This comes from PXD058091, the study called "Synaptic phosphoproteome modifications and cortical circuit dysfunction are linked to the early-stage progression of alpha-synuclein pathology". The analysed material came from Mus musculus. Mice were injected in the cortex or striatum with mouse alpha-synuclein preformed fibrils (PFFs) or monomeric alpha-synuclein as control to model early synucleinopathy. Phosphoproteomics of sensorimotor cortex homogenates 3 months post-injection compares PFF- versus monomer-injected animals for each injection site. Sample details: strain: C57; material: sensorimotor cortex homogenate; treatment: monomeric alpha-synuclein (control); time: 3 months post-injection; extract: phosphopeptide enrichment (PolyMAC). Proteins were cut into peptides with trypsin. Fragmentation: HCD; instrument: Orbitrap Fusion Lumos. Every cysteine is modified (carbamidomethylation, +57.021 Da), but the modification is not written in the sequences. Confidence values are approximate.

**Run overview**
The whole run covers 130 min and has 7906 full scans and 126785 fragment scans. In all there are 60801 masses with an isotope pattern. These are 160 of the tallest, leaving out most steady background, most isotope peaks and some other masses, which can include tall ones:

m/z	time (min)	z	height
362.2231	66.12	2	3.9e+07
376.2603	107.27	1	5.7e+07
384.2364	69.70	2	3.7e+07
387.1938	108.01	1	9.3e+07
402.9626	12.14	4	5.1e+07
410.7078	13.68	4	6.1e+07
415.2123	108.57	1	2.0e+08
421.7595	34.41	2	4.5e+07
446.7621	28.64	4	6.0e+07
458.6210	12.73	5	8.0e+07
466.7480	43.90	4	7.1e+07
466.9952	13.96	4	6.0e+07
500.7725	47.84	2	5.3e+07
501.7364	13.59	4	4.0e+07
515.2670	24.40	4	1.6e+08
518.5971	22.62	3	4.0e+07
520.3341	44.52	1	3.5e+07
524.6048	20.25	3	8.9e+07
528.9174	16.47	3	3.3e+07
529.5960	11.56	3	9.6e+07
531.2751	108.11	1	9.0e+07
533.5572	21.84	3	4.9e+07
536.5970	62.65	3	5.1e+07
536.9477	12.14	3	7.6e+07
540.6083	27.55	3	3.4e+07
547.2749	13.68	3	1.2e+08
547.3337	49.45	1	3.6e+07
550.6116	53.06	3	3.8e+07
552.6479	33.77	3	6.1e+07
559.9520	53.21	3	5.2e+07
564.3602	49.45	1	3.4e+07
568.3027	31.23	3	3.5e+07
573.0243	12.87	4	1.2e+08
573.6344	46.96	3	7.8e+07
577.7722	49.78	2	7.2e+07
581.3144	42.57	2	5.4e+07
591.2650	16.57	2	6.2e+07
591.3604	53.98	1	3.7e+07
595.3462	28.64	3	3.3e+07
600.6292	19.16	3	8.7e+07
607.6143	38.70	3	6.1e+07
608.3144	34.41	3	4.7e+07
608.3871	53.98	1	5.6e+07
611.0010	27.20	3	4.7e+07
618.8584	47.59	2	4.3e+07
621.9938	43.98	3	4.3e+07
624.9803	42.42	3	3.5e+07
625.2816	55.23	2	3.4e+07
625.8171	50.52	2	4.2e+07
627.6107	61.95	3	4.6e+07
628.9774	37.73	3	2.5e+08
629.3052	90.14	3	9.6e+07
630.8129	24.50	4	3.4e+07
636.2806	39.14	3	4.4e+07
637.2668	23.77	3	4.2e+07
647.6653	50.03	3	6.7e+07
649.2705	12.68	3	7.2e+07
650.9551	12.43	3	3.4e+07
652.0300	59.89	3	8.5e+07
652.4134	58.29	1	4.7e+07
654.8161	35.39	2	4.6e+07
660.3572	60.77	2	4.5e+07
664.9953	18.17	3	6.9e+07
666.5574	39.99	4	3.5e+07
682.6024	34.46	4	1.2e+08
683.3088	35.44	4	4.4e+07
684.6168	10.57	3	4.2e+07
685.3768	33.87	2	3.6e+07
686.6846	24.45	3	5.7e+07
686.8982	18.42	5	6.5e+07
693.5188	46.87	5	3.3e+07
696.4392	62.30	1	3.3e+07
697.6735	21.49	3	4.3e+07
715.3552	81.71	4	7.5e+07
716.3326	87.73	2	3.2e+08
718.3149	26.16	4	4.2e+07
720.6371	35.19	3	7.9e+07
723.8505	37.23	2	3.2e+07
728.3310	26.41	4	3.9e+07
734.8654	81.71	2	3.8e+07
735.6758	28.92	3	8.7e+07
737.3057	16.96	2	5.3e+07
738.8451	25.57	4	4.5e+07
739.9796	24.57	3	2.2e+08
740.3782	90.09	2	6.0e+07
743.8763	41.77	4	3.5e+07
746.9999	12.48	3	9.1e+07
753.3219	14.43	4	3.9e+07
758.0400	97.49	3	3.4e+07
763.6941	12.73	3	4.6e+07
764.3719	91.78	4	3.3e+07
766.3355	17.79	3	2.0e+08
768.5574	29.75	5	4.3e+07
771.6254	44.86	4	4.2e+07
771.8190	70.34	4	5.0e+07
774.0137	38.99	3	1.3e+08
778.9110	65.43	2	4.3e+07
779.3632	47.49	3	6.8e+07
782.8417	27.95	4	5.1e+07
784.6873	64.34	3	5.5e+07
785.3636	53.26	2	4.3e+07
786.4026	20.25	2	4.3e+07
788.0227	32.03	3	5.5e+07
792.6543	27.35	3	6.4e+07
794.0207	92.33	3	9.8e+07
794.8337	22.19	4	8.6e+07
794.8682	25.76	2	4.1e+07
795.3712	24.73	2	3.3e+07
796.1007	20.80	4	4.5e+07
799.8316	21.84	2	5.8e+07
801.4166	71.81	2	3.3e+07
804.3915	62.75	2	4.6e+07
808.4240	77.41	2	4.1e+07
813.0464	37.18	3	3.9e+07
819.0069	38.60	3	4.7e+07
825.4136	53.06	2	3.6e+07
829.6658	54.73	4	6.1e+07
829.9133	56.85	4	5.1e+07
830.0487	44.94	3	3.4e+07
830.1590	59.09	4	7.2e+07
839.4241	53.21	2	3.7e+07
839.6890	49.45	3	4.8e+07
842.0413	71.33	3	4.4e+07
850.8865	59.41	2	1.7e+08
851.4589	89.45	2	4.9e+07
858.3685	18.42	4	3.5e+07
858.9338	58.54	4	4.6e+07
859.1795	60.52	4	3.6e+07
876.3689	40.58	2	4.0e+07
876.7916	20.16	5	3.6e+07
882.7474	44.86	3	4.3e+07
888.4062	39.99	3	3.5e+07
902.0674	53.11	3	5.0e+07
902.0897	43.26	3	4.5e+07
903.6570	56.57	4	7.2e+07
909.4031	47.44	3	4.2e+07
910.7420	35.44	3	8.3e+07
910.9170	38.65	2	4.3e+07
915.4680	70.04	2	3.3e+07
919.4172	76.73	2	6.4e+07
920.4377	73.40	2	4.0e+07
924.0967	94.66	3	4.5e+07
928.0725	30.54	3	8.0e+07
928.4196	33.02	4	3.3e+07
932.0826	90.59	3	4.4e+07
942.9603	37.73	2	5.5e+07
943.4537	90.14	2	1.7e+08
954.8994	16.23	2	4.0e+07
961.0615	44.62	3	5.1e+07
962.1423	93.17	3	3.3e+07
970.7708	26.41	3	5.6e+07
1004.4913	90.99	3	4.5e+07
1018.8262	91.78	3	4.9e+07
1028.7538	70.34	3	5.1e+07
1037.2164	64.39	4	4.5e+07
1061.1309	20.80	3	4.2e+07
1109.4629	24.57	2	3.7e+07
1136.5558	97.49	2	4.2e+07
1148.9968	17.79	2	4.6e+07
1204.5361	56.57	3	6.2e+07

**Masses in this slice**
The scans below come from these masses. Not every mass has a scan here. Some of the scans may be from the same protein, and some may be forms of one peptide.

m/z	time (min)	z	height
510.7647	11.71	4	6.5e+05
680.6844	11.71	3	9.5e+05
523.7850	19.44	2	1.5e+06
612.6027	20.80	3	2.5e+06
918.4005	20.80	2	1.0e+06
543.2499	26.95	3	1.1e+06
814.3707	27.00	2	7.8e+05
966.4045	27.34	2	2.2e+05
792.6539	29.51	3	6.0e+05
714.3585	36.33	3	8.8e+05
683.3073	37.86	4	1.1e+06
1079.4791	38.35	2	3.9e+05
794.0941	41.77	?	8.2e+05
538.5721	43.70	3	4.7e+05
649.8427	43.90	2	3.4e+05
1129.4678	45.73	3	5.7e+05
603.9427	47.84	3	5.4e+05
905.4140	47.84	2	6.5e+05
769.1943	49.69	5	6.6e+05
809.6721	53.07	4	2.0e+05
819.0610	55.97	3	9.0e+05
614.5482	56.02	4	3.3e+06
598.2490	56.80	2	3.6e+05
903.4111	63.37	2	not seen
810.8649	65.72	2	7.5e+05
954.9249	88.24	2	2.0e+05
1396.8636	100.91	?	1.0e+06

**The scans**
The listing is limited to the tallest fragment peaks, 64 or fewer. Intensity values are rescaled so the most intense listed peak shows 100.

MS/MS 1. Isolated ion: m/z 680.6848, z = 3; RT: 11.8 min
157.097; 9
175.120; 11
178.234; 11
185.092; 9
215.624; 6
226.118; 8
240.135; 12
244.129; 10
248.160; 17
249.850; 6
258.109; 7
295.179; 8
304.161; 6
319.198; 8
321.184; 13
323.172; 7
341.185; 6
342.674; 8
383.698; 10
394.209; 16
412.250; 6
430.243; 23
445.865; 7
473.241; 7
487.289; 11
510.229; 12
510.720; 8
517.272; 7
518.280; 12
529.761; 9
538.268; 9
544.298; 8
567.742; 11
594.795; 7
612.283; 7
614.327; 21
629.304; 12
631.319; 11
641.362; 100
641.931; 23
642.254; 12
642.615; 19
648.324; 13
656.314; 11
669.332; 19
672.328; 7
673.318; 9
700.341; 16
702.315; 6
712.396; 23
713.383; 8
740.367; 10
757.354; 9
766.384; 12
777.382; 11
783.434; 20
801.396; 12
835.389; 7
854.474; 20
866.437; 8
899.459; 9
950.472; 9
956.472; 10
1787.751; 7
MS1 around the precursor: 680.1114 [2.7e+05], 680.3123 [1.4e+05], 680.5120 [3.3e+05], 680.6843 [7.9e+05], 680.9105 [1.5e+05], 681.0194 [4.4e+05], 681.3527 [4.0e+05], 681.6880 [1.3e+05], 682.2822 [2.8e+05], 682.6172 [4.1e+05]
Peptide: KDTQAEKQEQAAAPGPAATK [firm, 99%]
Source protein: Cell cycle exit and neuronal differentiation protein 1 (Cend1, Q9JKC6)
Annotation:
- 248.160: y2
- 319.198: y3
- 487.289: y5
- 641.362: y7
- 321.184: y7^2
- 712.396: y8
- 783.434: y9
- 854.474: y10
- 956.472: y19^2
- 244.129: b2
- 473.241: b4
- 673.318: b6
- 529.761: b9^2
- 629.304: b11^2
- 700.341: b13^2
- 777.382: b15^2
- 226.118: b2-H2O
- 656.314: b12-NH3^2
- 740.367: b14-NH3^2
- 240.135: internal AAP
- 258.109: internal QE
- 323.172: internal APGP
- 394.209: internal PGPAA

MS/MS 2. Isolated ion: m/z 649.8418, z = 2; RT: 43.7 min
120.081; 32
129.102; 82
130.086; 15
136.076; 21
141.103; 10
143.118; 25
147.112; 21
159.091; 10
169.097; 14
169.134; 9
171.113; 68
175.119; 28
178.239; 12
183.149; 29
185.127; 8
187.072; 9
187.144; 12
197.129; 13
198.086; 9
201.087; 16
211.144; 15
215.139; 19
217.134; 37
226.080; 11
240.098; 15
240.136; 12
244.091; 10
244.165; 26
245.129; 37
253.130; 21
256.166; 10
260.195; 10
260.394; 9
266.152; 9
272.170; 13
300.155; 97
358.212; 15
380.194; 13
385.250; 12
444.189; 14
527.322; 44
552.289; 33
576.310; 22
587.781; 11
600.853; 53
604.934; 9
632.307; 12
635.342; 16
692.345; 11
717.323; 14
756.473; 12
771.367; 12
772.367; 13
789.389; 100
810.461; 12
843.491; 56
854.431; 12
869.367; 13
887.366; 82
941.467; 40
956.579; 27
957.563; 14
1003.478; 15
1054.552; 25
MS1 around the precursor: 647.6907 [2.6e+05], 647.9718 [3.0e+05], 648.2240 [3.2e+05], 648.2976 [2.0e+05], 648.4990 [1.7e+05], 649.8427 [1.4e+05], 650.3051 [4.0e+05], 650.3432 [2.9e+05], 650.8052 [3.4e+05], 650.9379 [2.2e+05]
Peptide: FPISTTKIS(ph)PK [fair, 80%]; FPISTT(ph)KISPK [speculative, 10%]; FPIST(ph)TKISPK [speculative, 5%]
Source protein: Protein phosphatase 1 regulatory subunit 12A (Ppp1r12a, Q9DBR7)
Annotation under the best match:
- 147.112: y1
- 244.165: y2
- 854.431: y7
- 941.467: y8
- 1054.552: y9
- 576.310: y10^2
- 245.129: b2
- 358.212: b3
- 129.102: y1-H2O
- 130.086: y1-NH3
- 843.491: y8-H3PO4
- 956.579: y9-H3PO4
- 527.322: y10-H3PO4^2
- 217.134: a2
- 600.853: p-H3PO4^2
- 120.081: immonium F

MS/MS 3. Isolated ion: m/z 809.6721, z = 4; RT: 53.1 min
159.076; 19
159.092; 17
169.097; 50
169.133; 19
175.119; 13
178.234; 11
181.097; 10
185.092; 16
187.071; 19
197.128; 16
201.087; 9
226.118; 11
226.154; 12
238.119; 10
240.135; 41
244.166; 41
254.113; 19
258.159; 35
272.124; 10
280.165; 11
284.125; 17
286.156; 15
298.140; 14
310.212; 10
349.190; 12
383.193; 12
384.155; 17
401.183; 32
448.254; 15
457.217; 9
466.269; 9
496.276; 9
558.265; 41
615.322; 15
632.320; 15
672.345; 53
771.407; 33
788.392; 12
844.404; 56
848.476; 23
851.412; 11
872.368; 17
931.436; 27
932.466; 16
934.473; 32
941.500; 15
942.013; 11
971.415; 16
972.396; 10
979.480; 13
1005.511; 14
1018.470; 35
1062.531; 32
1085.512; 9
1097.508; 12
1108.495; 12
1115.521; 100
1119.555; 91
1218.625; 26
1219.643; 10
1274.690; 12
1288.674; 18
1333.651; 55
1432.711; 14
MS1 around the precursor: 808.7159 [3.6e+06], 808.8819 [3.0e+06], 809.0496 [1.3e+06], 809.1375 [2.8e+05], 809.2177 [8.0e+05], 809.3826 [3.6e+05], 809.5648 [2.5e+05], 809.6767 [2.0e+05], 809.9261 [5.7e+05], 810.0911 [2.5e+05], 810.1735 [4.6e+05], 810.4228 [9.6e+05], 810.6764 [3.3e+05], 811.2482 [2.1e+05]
Peptide: ADPVLLNNHSNLKPAPTVPAAPSSPDATSEPK [good, 90%]
Source protein: Cell cycle exit and neuronal differentiation protein 1 (Cend1, Q9JKC6)
Annotation:
- 244.166: y2
- 632.320: y6
- 844.404: y8
- 931.436: y9
- 1018.470: y10
- 1115.521: y11
- 558.265: y11^2
- 187.071: b2
- 284.125: b3
- 383.193: b4
- 496.276: b5
- 1288.674: b12
- 226.154: y2-H2O
- 457.217: y9-H2O^2
- 1097.508: y11-H2O
- 159.076: a2
- 240.135: internal PAA
- 254.113: internal PSS-H2O
- 272.124: internal PSS
- 310.212: internal PVL
- 466.269: internal PAPTV

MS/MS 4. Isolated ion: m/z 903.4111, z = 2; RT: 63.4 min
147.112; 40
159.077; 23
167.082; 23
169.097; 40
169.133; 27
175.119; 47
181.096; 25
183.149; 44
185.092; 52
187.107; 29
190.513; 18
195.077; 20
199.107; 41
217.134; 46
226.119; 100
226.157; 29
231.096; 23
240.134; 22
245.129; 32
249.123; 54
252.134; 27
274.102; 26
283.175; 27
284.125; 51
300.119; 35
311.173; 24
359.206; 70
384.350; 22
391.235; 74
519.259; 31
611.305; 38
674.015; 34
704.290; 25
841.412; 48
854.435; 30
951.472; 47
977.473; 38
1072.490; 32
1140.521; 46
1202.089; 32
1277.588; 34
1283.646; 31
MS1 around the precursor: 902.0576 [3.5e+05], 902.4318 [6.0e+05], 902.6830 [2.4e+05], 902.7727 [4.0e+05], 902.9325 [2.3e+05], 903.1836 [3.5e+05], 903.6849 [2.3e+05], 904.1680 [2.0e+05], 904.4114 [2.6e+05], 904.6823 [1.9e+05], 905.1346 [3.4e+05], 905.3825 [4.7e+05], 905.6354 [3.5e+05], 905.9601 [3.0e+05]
Peptide: none found

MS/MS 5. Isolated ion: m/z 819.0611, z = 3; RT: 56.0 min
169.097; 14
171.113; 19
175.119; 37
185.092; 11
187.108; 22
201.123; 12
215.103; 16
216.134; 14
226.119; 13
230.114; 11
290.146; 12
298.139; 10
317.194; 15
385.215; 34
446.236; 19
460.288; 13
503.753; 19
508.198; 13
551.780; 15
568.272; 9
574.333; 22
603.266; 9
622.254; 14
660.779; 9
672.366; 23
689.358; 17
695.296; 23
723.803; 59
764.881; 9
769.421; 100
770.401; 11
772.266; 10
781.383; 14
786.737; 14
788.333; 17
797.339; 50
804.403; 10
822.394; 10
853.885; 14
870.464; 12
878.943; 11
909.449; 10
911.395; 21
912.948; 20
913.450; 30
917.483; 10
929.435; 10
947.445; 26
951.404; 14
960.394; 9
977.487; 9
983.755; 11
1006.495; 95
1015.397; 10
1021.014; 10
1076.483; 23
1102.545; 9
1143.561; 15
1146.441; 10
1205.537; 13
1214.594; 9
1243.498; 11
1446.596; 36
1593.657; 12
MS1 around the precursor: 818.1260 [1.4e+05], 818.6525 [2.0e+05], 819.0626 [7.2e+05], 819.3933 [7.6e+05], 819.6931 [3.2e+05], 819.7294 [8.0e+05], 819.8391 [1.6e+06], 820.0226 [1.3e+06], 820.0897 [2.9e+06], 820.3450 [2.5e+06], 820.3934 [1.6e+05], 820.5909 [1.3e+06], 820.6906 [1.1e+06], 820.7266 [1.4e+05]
Peptide: AVFSKS(ph)LDIAEAHPQFSKEDR [good, 85%]
Source protein: BR serine/threonine kinase 2 (Brsk2, G3UWV4)
Annotation:
- 175.119: y1
- 290.146: y2
- 781.383: y6
- 909.449: y7
- 1006.495: y8
- 503.753: y8^2
- 1143.561: y9
- 1214.594: y10
- 171.113: b2
- 912.948: y16-H3PO4^2
- 911.395: b8-NH3
- 913.450: y16-H3PO4^2+i

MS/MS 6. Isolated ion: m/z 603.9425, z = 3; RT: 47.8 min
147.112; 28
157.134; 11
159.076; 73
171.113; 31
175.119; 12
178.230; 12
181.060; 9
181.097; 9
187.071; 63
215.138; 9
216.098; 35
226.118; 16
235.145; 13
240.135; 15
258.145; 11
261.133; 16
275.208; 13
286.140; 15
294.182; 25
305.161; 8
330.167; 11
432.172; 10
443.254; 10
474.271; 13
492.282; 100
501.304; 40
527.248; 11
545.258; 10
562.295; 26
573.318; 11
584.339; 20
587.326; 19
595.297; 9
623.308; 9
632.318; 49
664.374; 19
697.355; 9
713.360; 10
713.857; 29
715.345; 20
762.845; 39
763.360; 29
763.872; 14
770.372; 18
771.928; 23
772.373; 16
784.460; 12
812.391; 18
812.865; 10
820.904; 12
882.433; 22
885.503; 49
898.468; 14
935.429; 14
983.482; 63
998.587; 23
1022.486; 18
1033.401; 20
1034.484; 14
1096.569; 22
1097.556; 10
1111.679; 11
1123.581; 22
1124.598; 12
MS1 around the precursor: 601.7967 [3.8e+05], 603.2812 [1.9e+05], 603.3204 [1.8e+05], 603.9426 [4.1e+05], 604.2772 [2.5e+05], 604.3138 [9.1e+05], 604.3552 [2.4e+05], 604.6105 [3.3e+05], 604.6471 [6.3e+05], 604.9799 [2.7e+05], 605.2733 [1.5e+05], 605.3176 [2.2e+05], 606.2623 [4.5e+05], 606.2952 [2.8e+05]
Peptide: DAVYGT(ph)PQKYDPTFK [firm, 98%]
Source protein: Isoform 2 of Choline transporter-like protein 2 (Slc44a2, Q8BY89-2) (or a close relative)
Annotation:
- 147.112: y1
- 294.182: y2
- 492.282: y4
- 770.372: y6
- 898.468: y7
- 1123.581: y9
- 562.295: y9^2
- 762.845: y12^2
- 187.071: b2
- 286.140: b3
- 474.271: y4-H2O
- 632.318: y11-H3PO4^2
- 713.857: y12-H3PO4^2
- 159.076: a2
- 258.145: a3

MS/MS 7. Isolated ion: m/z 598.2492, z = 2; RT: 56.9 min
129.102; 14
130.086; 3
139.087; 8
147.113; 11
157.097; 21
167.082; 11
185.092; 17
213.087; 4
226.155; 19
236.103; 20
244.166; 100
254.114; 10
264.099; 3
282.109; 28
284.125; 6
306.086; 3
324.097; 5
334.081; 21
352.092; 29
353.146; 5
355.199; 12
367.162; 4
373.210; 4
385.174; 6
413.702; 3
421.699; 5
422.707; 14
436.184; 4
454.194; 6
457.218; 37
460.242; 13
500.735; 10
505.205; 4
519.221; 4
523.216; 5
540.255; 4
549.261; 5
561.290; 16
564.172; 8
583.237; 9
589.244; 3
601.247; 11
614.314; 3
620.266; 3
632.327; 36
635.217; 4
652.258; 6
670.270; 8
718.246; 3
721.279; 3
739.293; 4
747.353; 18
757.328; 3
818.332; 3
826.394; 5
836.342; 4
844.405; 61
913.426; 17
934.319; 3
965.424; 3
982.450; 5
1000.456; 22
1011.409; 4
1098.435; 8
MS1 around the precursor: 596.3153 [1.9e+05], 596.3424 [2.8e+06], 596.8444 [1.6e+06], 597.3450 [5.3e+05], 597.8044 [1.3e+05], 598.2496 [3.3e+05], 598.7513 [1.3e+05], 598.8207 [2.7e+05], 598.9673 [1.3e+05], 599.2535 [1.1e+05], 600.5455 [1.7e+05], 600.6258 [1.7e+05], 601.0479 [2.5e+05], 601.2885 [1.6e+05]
Against scan 3, the neutral mass is about 2040.18 Da lighter. The peaks in common include scan 3's y2, y6 and y8.
Peptide: PSS(ph)PDATSEPK [firm, 99%]
Source protein: Cell cycle exit and neuronal differentiation protein 1 (Cend1, Q9JKC6)
Annotation:
- 147.113: y1
- 244.166: y2
- 373.210: y3
- 460.242: y4
- 561.290: y5
- 632.327: y6
- 747.353: y7
- 844.405: y8
- 422.707: y8^2
- 1011.409: y9
- 1098.435: y10
- 185.092: b2
- 352.092: b3
- 564.172: b5
- 129.102: y1-H2O
- 130.086: y1-NH3
- 226.155: y2-H2O
- 355.199: y3-H2O
- 614.314: y6-H2O
- 826.394: y8-H2O
- 413.702: y8-H2O^2
- 913.426: y9-H3PO4
- 457.218: y9-H3PO4^2
- 1000.456: y10-H3PO4
- 500.735: y10-H3PO4^2
- 167.082: b2-H2O
- 254.114: b3-H3PO4
- 334.081: b3-H2O
- 718.246: b7-H2O
- 934.319: b9-H2O
- 157.097: a2
- 324.097: a3
- 549.261: p-H3PO4^2
- 589.244: p-H2O^2
- 213.087: internal PD
- 284.125: internal PDA
- 385.174: internal PDAT
- 601.247: internal PDATSE

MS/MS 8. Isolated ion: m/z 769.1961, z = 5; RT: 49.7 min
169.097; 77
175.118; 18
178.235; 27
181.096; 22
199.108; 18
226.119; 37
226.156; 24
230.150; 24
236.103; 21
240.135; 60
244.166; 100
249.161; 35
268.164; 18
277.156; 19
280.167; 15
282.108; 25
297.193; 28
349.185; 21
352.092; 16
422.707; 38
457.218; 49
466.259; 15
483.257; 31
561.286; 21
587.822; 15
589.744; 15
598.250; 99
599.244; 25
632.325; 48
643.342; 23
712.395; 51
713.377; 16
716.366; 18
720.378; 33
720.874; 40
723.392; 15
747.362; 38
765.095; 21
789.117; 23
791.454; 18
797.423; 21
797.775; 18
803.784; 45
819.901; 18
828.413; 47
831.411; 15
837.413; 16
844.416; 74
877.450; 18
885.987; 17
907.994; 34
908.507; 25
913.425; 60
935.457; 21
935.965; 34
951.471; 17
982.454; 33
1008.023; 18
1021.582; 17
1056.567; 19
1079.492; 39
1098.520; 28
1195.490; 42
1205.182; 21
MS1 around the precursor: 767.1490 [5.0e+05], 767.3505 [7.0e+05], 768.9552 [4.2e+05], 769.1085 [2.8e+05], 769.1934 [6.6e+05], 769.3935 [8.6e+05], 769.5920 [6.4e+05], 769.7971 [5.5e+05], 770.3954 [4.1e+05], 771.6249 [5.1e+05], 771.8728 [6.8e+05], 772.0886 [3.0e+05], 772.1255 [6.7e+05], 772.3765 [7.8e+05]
Peptide: KTPAKADPVLLNNHSNLKPAPTVPAAPSS(ph)PDATSEPK isolated at M+1 [fair, 65%]; KTPAKADPVLLN(deam)NHSNLKPAPTVPAAPS(ph)SPDATSEPK [speculative, 10%]; KTPAKADPVLLNN(deam)HSNLKPAPTVPAAPS(ph)SPDATSEPK [speculative, 5%]
Source protein: Cell cycle exit and neuronal differentiation protein 1 (Cend1, Q9JKC6)
Annotation under the best match:
- 244.166: y2
- 561.286: y5
- 632.325: y6
- 747.362: y7
- 844.416: y8
- 422.707: y8^2
- 1195.490: y11
- 598.250: y11^2
- 230.150: b2
- 712.395: b7
- 908.507: b9
- 226.156: y2-H2O
- 913.425: y9-H3PO4
- 457.218: y9-H3PO4^2
- 589.744: y11-NH3^2
- 791.454: b8-H2O
- 240.135: internal PAA
- 268.164: internal VPA
- 297.193: internal PAK
- 352.092: internal PSS(ph)
- 483.257: internal PAKAD

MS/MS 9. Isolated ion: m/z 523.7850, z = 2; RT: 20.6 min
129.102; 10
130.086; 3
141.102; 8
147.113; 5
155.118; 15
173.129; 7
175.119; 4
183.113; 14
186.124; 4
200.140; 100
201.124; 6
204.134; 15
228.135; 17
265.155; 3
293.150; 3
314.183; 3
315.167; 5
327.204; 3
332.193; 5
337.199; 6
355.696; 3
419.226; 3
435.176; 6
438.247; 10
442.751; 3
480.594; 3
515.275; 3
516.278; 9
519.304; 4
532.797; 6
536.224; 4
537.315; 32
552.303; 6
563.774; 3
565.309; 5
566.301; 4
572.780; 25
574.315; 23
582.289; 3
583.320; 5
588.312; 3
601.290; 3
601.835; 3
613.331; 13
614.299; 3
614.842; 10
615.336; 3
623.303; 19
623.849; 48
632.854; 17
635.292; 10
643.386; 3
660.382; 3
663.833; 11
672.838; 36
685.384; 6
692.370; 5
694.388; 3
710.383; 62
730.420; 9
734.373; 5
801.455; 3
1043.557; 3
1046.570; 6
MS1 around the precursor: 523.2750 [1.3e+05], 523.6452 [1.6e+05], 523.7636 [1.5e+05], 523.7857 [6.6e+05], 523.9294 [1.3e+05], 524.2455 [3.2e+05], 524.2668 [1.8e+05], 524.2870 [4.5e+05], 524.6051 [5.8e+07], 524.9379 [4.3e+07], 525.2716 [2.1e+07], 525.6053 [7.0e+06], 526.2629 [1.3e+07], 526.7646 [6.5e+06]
Peptide: KAQTSAAGQGK [good, 85%]; GGLLCTLQGK [speculative, 5%]
Source protein: Myosin-14 (Myh14, Q6URW6)
Annotation under the best match:
- 147.113: y1
- 204.134: y2
- 332.193: y3
- 200.140: b2
- 516.278: b5
- 129.102: y1-H2O
- 130.086: y1-NH3
- 186.124: y2-H2O
- 314.183: y3-H2O
- 315.167: y3-NH3
- 601.290: y7-NH3
- 183.113: b2-NH3
- 515.275: p-NH3^2

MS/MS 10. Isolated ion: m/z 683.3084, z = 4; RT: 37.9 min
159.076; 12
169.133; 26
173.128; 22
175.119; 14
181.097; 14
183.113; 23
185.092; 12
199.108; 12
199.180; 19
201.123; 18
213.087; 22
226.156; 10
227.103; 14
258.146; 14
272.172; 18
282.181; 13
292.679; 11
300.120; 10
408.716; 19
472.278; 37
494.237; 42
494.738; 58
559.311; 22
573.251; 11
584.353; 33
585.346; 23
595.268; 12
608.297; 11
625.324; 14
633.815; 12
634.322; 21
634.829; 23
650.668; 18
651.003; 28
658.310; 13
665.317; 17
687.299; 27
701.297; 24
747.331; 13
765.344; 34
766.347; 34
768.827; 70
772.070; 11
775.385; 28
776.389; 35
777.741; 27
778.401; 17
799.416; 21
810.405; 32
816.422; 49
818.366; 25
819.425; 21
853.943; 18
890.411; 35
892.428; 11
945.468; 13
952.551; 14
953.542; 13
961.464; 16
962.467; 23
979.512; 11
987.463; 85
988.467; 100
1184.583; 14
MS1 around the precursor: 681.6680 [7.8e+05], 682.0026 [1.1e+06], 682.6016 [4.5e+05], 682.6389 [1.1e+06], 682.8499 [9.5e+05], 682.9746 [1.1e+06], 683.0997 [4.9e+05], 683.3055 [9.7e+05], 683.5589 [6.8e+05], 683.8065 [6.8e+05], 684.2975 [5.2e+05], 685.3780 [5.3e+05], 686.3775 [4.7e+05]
Peptide: LLKEGEEPTVYS(ph)DDEEPKDETAR [good, 90%]
Source protein: Membrane-associated progesterone receptor component 1 (Pgrmc1, O55022)
Annotation:
- 175.119: y1
- 816.422: y7
- 408.716: y7^2
- 945.468: y8
- 595.268: y10^2
- 799.416: b7
- 687.299: y12-H3PO4^2
- 768.827: y13-H3PO4^2
- 818.366: y14-H3PO4^2
- 169.133: b3-H2O^2
- 979.512: b9-H2O
- 199.180: a2

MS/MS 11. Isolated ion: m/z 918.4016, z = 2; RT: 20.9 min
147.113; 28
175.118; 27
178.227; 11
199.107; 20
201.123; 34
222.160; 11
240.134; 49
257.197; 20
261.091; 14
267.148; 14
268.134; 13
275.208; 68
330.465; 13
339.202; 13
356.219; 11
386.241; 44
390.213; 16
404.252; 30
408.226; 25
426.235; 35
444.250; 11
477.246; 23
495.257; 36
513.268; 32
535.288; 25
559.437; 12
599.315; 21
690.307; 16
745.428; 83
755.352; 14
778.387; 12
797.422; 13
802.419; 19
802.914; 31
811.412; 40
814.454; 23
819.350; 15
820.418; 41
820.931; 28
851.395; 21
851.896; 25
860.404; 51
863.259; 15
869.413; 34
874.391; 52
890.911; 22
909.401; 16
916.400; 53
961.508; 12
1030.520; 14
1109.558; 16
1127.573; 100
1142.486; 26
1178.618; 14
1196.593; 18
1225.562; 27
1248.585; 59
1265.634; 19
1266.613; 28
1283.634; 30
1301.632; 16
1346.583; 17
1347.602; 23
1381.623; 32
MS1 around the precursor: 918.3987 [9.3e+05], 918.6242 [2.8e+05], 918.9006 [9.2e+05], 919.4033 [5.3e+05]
Peptide: EVKSS(ph)PSES(ph)PLMEKK [fair, 75%]; EVKS(ph)SPSES(ph)PLMEKK [speculative, 10%]; EVKSS(ph)PS(ph)ESPLMEKK [speculative, 10%]
Source protein: Sodium-dependent phosphate transporter 1 (Slc20a1, Q61609)
Annotation under the best match:
- 147.113: y1
- 275.208: y2
- 404.252: y3
- 535.288: y4
- 745.428: y6
- 1225.562: y10
- 444.250: b4
- 257.197: y2-H2O
- 386.241: y3-H2O
- 814.454: y7-H3PO4
- 1030.520: y9-H3PO4
- 1127.573: y10-H3PO4
- 1381.623: y12-H3PO4
- 755.352: y13-H3PO4^2
- 339.202: b3-H2O
- 426.235: b4-H2O
- 513.268: b5-H3PO4
- 201.123: a2
- 869.413: p-H3PO4^2
- 909.401: p-H2O^2

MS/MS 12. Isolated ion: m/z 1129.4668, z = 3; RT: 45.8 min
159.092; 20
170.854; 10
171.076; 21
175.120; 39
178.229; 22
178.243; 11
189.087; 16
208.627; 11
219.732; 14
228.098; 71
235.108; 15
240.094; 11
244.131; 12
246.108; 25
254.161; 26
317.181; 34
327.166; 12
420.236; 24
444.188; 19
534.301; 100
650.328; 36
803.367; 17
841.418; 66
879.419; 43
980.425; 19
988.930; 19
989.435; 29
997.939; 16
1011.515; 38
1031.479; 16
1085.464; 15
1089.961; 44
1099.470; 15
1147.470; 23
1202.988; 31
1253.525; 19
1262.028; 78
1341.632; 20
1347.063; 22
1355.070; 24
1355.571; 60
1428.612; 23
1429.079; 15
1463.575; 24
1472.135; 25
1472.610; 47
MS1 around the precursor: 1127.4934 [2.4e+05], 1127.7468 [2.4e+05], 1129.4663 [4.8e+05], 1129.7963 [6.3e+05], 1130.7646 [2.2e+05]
Peptide: STGVSFWTQDS(ph)DENEQERQSDTEDGSSKR isolated at M+1 [tentative, 60%]; STGVSFWTQDSDENEQERQS(ph)DTEDGSSKR isolated at M+1 [speculative, 25%]
Source protein: Protein phosphatase 1 regulatory subunit 12A (Ppp1r12a, Q9DBR7)
Annotation under the best match:
- 175.120: y1
- 534.301: y5
- 879.419: y8
- 997.939: y17^2
- 189.087: b2
- 246.108: b3
- 803.367: y14-NH3^2
- 988.930: y17-H2O^2
- 1089.961: y19-H3PO4^2
- 1262.028: y22-H3PO4^2
- 1355.070: y23-H3PO4^2
- 1428.612: y24-H3PO4^2
- 171.076: b2-H2O
- 228.098: b3-H2O
- 327.166: b4-H2O
- 235.108: internal SF
- 244.131: internal GVS
- 159.092: immonium W
- 989.435: y17-H2O^2+i
- 1355.571: y23-H3PO4^2+i

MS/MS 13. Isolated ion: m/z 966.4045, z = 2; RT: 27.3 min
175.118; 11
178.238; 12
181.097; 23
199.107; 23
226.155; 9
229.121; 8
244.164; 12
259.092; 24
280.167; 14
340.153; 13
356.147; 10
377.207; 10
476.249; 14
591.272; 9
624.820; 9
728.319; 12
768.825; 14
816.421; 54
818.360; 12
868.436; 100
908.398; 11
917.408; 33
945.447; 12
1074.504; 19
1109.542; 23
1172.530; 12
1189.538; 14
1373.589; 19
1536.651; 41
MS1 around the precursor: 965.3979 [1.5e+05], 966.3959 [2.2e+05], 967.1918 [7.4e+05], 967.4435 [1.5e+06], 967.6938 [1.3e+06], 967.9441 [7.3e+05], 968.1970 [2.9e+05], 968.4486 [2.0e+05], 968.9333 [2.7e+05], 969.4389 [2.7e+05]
Peptide: PTVYS(ph)DDEEPKDETAR [firm, 99%]
Source protein: Membrane-associated progesterone receptor component 1 (Pgrmc1, O55022)
Annotation:
- 175.118: y1
- 476.249: y4
- 591.272: y5
- 816.421: y7
- 1074.504: y9
- 1189.538: y10
- 199.107: b2
- 1373.589: y12-H3PO4
- 1536.651: y13-H3PO4
- 768.825: y13-H3PO4^2
- 818.360: y14-H3PO4^2
- 181.097: b2-H2O
- 280.167: b3-H2O
- 917.408: p-H3PO4^2
- 226.155: internal PK
- 259.092: internal EE
- 356.147: internal EEP

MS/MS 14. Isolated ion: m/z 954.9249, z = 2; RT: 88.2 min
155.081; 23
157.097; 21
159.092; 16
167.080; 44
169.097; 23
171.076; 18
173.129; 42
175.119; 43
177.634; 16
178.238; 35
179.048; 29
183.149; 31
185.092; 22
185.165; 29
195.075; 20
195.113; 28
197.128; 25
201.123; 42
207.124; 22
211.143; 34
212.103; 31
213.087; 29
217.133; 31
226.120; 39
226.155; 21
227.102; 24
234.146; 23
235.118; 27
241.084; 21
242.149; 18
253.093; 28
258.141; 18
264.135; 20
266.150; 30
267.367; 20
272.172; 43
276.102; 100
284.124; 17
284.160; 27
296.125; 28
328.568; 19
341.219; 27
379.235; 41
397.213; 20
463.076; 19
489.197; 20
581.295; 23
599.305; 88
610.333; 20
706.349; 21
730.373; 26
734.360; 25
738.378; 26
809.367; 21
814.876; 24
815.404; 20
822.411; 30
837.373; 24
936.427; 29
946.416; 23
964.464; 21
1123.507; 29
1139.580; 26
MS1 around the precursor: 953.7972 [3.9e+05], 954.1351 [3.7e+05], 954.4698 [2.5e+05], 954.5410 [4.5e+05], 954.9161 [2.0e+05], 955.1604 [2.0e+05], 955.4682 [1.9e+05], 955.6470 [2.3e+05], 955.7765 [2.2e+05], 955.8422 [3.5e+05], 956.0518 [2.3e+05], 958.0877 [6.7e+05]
Peptide: unidentified

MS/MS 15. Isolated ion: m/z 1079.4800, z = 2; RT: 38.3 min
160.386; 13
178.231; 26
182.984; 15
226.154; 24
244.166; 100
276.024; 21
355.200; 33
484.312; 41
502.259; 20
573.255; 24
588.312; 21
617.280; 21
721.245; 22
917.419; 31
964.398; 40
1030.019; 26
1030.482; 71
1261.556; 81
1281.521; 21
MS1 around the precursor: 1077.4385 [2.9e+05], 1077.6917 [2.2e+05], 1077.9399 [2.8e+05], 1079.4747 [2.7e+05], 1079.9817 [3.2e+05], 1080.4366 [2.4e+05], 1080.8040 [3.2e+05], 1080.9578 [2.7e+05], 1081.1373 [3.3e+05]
Peptide: LLKEGEEPTVYS(ph)DDEEPK [good, 85%]
Source protein: Membrane-associated progesterone receptor component 1 (Pgrmc1, O55022)
Annotation:
- 244.166: y2
- 502.259: y4
- 617.280: y5
- 484.312: b4
- 226.154: y2-H2O
- 355.200: y3-H2O
- 964.398: y8-H3PO4
- 1261.556: y11-H3PO4
- 917.419: y16-H3PO4^2
- 1030.482: p-H3PO4^2

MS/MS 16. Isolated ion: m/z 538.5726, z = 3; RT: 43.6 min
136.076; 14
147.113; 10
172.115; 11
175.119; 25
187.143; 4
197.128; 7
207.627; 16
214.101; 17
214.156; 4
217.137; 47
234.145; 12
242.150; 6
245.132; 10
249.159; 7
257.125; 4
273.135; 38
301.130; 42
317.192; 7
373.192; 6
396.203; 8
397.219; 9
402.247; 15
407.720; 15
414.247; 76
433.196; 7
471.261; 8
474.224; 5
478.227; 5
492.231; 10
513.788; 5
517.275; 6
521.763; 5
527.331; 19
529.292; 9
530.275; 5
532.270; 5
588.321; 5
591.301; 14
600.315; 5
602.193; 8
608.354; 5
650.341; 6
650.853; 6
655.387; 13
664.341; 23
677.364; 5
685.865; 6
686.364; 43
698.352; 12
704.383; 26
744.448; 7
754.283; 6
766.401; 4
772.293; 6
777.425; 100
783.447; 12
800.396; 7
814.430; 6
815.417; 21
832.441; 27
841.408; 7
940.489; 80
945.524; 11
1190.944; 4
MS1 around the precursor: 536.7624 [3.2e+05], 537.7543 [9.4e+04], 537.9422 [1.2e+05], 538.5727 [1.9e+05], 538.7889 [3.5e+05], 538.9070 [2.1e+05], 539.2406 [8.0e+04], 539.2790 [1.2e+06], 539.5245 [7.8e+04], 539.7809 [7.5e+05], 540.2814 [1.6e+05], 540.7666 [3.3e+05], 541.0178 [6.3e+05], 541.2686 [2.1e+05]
Peptide: SSSCES(ph)LGAQLPAAR [tentative, 55%]; S(ph)SSCESLGAQLPAAR [speculative, 15%]; SS(ph)SCESLGAQLPAAR [speculative, 15%]; SSS(ph)CESLGAQLPAAR [speculative, 10%]
Source protein: Phosphatidylinositol-3,5-bisphosphate 3-phosphatase MTMR2 (Mtmr2, Q9Z2D1)
Annotation under the best match:
- 175.119: y1
- 317.192: y3
- 414.247: y4
- 207.627: y4^2
- 527.331: y5
- 655.387: y6
- 783.447: y8
- 532.270: y10^2
- 397.219: y4-NH3
Likely also present: HYLFDVQR, 2+, precursor 539.28. Ions: b2 301.130, y3 402.247, y4 517.275, y5 664.341, y6 777.425, y7 940.489

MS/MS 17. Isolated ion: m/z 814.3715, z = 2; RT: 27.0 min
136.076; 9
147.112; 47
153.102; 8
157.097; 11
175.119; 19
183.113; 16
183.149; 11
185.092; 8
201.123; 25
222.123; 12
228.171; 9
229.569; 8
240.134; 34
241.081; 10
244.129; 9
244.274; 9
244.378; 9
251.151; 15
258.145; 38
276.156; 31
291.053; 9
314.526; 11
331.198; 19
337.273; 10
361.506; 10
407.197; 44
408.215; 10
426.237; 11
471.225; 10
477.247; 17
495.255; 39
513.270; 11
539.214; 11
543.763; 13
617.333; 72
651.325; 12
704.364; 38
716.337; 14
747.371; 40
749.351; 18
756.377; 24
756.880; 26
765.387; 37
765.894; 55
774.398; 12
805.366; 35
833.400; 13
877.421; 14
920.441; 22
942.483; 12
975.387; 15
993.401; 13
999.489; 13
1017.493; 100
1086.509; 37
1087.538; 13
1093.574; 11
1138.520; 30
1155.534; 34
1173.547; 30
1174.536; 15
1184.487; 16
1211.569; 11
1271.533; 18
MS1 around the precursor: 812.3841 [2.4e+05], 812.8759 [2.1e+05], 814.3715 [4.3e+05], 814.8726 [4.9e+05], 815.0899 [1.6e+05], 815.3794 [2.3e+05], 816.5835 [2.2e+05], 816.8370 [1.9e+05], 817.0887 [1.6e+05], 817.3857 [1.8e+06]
Peptide: EVKSS(ph)PSESPLMEK [firm, 98%]
Source protein: Sodium-dependent phosphate transporter 1 (Slc20a1, Q61609)
Annotation:
- 147.112: y1
- 276.156: y2
- 407.197: y3
- 617.333: y5
- 704.364: y6
- 833.400: y7
- 920.441: y8
- 1017.493: y9
- 1184.487: y10
- 1271.533: y11
- 258.145: y2-H2O
- 999.489: y9-H2O
- 1086.509: y10-H3PO4
- 543.763: y10-H3PO4^2
- 1173.547: y11-H3PO4
- 651.325: y12-H3PO4^2
- 426.237: b4-H2O
- 513.270: b5-H3PO4
- 993.401: b9-H2O
- 201.123: a2
- 765.387: p-H3PO4^2
- 805.366: p-H2O^2
- 157.097: internal PS-CO
- 185.092: internal PS
- 228.171: internal VK
- 471.225: internal PLME
- 765.894: p-H3PO4^2+i

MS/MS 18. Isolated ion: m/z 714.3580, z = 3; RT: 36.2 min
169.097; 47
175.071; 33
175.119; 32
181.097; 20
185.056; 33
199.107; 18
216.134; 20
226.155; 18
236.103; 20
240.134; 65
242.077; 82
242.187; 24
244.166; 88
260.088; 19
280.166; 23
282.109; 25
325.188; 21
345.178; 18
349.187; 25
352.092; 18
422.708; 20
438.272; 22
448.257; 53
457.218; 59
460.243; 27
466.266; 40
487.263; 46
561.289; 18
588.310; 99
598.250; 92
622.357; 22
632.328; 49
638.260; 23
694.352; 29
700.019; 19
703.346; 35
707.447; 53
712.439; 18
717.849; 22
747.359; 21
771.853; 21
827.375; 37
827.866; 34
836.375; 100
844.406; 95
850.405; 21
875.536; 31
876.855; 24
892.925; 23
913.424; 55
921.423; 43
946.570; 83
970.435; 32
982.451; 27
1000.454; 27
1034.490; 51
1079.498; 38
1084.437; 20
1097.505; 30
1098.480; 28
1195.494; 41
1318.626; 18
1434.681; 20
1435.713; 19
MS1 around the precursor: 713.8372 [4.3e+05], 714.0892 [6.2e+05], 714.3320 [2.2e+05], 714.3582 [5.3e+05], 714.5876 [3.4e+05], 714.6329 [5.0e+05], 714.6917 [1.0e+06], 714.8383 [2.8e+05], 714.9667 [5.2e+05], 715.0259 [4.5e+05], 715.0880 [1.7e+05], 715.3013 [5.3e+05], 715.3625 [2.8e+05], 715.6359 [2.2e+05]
Relative to scan 7, this peptide measures about 945.57 Da heavier. The peaks in common include scan 7's y2, y4, y5, y6, y7, y8 and y8^2.
Peptide: LKPAPTVPAAPSS(ph)PDATSEPK [firm, 98%]
Source protein: Cell cycle exit and neuronal differentiation protein 1 (Cend1, Q9JKC6)
Annotation:
- 244.166: y2
- 460.243: y4
- 561.289: y5
- 632.328: y6
- 747.359: y7
- 844.406: y8
- 422.708: y8^2
- 1195.494: y11
- 598.250: y11^2
- 242.187: b2
- 707.447: b7
- 875.536: b9
- 438.272: b9^2
- 946.570: b10
- 226.155: y2-H2O
- 827.375: y8-NH3
- 913.424: y9-H3PO4
- 457.218: y9-H3PO4^2
- 1000.454: y10-H3PO4
- 1097.505: y11-H3PO4
- 1435.713: y15-H3PO4
- 240.134: internal PAA
- 352.092: internal PSS(ph)
- 466.266: internal PAPTV

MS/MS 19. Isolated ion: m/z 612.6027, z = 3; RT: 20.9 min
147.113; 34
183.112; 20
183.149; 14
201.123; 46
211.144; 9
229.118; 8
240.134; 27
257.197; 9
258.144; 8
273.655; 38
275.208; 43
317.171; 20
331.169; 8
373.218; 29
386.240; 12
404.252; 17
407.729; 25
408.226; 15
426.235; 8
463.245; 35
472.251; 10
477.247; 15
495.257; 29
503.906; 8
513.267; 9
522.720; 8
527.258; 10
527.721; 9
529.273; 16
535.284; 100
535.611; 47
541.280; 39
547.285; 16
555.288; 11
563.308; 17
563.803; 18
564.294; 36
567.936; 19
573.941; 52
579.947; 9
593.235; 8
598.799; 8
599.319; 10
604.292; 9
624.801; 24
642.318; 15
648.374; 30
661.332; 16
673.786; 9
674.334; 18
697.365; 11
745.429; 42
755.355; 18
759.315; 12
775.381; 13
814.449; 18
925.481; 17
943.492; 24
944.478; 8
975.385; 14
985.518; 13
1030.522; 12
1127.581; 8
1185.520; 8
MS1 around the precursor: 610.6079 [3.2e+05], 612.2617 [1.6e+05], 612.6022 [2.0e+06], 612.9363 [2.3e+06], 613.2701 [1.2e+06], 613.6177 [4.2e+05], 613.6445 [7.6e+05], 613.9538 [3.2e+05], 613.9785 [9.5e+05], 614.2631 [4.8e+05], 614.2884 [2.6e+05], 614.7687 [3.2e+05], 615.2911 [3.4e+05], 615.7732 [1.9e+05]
Peptide: EVKSS(ph)PSES(ph)PLMEKK [fair, 65%]; EVKS(ph)SPSES(ph)PLMEKK [speculative, 35%]
Source protein: Sodium-dependent phosphate transporter 1 (Slc20a1, Q61609)
Annotation under the best match:
- 147.113: y1
- 275.208: y2
- 404.252: y3
- 648.374: y5
- 745.429: y6
- 373.218: y6^2
- 229.118: b2
- 257.197: y2-H2O
- 386.240: y3-H2O
- 814.449: y7-H3PO4
- 407.729: y7-H3PO4^2
- 943.492: y8-H3PO4
- 472.251: y8-H3PO4^2
- 1030.522: y9-H3PO4
- 1127.581: y10-H3PO4
- 564.294: y10-H3PO4^2
- 755.355: y13-H3PO4^2
- 426.235: b4-H2O
- 513.267: b5-H3PO4
- 593.235: b5-H2O
- 201.123: a2
- 579.947: p-H3PO4^3
- 183.149: internal PL-CO
- 211.144: internal PL
- 240.134: internal EK-H2O
- 258.144: internal EK
- 599.319: internal PLMEK

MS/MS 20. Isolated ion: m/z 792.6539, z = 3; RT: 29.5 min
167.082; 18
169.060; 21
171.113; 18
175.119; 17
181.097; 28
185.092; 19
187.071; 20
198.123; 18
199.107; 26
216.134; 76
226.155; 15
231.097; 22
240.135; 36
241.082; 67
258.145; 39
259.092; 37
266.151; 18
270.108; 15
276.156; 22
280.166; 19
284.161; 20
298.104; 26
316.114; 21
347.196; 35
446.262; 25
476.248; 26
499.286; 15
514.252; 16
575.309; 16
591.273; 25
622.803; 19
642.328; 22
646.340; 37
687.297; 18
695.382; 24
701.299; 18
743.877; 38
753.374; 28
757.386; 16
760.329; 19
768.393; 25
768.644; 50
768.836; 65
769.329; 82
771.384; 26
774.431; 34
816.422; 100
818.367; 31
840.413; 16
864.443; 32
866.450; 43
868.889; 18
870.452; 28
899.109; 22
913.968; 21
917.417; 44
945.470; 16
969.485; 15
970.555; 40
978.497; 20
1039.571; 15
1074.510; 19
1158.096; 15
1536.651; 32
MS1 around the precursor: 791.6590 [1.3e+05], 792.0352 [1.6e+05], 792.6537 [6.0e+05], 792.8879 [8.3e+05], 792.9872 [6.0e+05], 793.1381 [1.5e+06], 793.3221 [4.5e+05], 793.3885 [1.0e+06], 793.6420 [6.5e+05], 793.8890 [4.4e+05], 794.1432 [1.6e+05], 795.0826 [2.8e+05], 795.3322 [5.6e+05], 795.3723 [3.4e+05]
Compared with scan 10, this peptide measures about 354.26 Da lighter. Shared peaks include scan 10's y1, y7 and y8.
Peptide: EGEEPTVYS(ph)DDEEPKDETAR [firm, 99%]
Source protein: Membrane-associated progesterone receptor component 1 (Pgrmc1, O55022)
Annotation:
- 175.119: y1
- 476.248: y4
- 591.273: y5
- 816.422: y7
- 945.470: y8
- 1074.510: y9
- 187.071: b2
- 316.114: b3
- 687.297: y12-H3PO4^2
- 1536.651: y13-H3PO4
- 818.367: y14-H3PO4^2
- 868.889: y15-H3PO4^2
- 917.417: y16-H3PO4^2
- 169.060: b2-H2O
- 298.104: b3-H2O

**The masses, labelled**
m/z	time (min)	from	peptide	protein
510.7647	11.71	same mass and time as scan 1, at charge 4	KDTQAEKQEQAAAPGPAATK	Cend1
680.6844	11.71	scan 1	KDTQAEKQEQAAAPGPAATK	Cend1
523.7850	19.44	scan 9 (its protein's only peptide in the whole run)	KAQTSAAGQGK	Myh14 (rests on one peptide)
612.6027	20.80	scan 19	EVKSS(ph)PSES(ph)PLMEKK (site uncertain)	Slc20a1
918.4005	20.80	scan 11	EVKSS(ph)PSES(ph)PLMEKK (site uncertain)	Slc20a1
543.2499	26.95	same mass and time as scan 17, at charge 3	EVKSS(ph)PSESPLMEK	Slc20a1
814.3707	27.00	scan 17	EVKSS(ph)PSESPLMEK	Slc20a1
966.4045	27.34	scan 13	PTVYS(ph)DDEEPKDETAR	Pgrmc1
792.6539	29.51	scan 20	EGEEPTVYS(ph)DDEEPKDETAR	Pgrmc1
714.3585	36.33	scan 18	LKPAPTVPAAPSS(ph)PDATSEPK	Cend1
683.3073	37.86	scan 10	LLKEGEEPTVYS(ph)DDEEPKDETAR	Pgrmc1
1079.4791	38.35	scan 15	LLKEGEEPTVYS(ph)DDEEPK	Pgrmc1
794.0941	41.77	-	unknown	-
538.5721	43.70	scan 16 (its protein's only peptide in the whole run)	SSSCES(ph)LGAQLPAAR (site uncertain)	Mtmr2 (rests on one peptide)
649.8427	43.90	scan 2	FPISTTKIS(ph)PK (site uncertain)	Ppp1r12a
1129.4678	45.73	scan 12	STGVSFWTQDS(ph)DENEQERQSDTEDGSSKR isolated at M+1 (site uncertain)	Ppp1r12a
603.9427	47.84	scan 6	DAVYGT(ph)PQKYDPTFK	Slc44a2 (or a close relative)
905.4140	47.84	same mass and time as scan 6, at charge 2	DAVYGT(ph)PQKYDPTFK	Slc44a2 (or a close relative)
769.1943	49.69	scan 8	KTPAKADPVLLNNHSNLKPAPTVPAAPSS(ph)PDATSEPK isolated at M+1 (modification uncertain)	Cend1
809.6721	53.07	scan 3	ADPVLLNNHSNLKPAPTVPAAPSSPDATSEPK	Cend1
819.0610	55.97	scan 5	AVFSKS(ph)LDIAEAHPQFSKEDR	Brsk2
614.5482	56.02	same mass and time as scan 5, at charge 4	AVFSKS(ph)LDIAEAHPQFSKEDR	Brsk2
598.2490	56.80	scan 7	PSS(ph)PDATSEPK	Cend1
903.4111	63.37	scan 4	unknown	-
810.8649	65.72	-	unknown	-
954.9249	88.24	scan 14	unknown	-
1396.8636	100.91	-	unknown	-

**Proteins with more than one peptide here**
- Scans 1, 3, 7, 8 and 18: 5 peptides of Cell cycle exit and neuronal differentiation protein 1 (Cend1, Q9JKC6). These scans cover residues 42-98 of its 149 residues.
- Scans 2 and 12: 2 peptides of Protein phosphatase 1 regulatory subunit 12A (Ppp1r12a, Q9DBR7). These scans cover residues 414-424 and 851-879 of its 1029 residues.
- Scans 10, 13, 15 and 20: 4 peptides of Membrane-associated progesterone receptor component 1 (Pgrmc1, O55022). These scans cover residues 170-192 of its 195 residues.
- Scans 11, 17 and 19: 2 peptides of Sodium-dependent phosphate transporter 1 (Slc20a1, Q61609). These scans cover residues 265-279 of its 681 residues.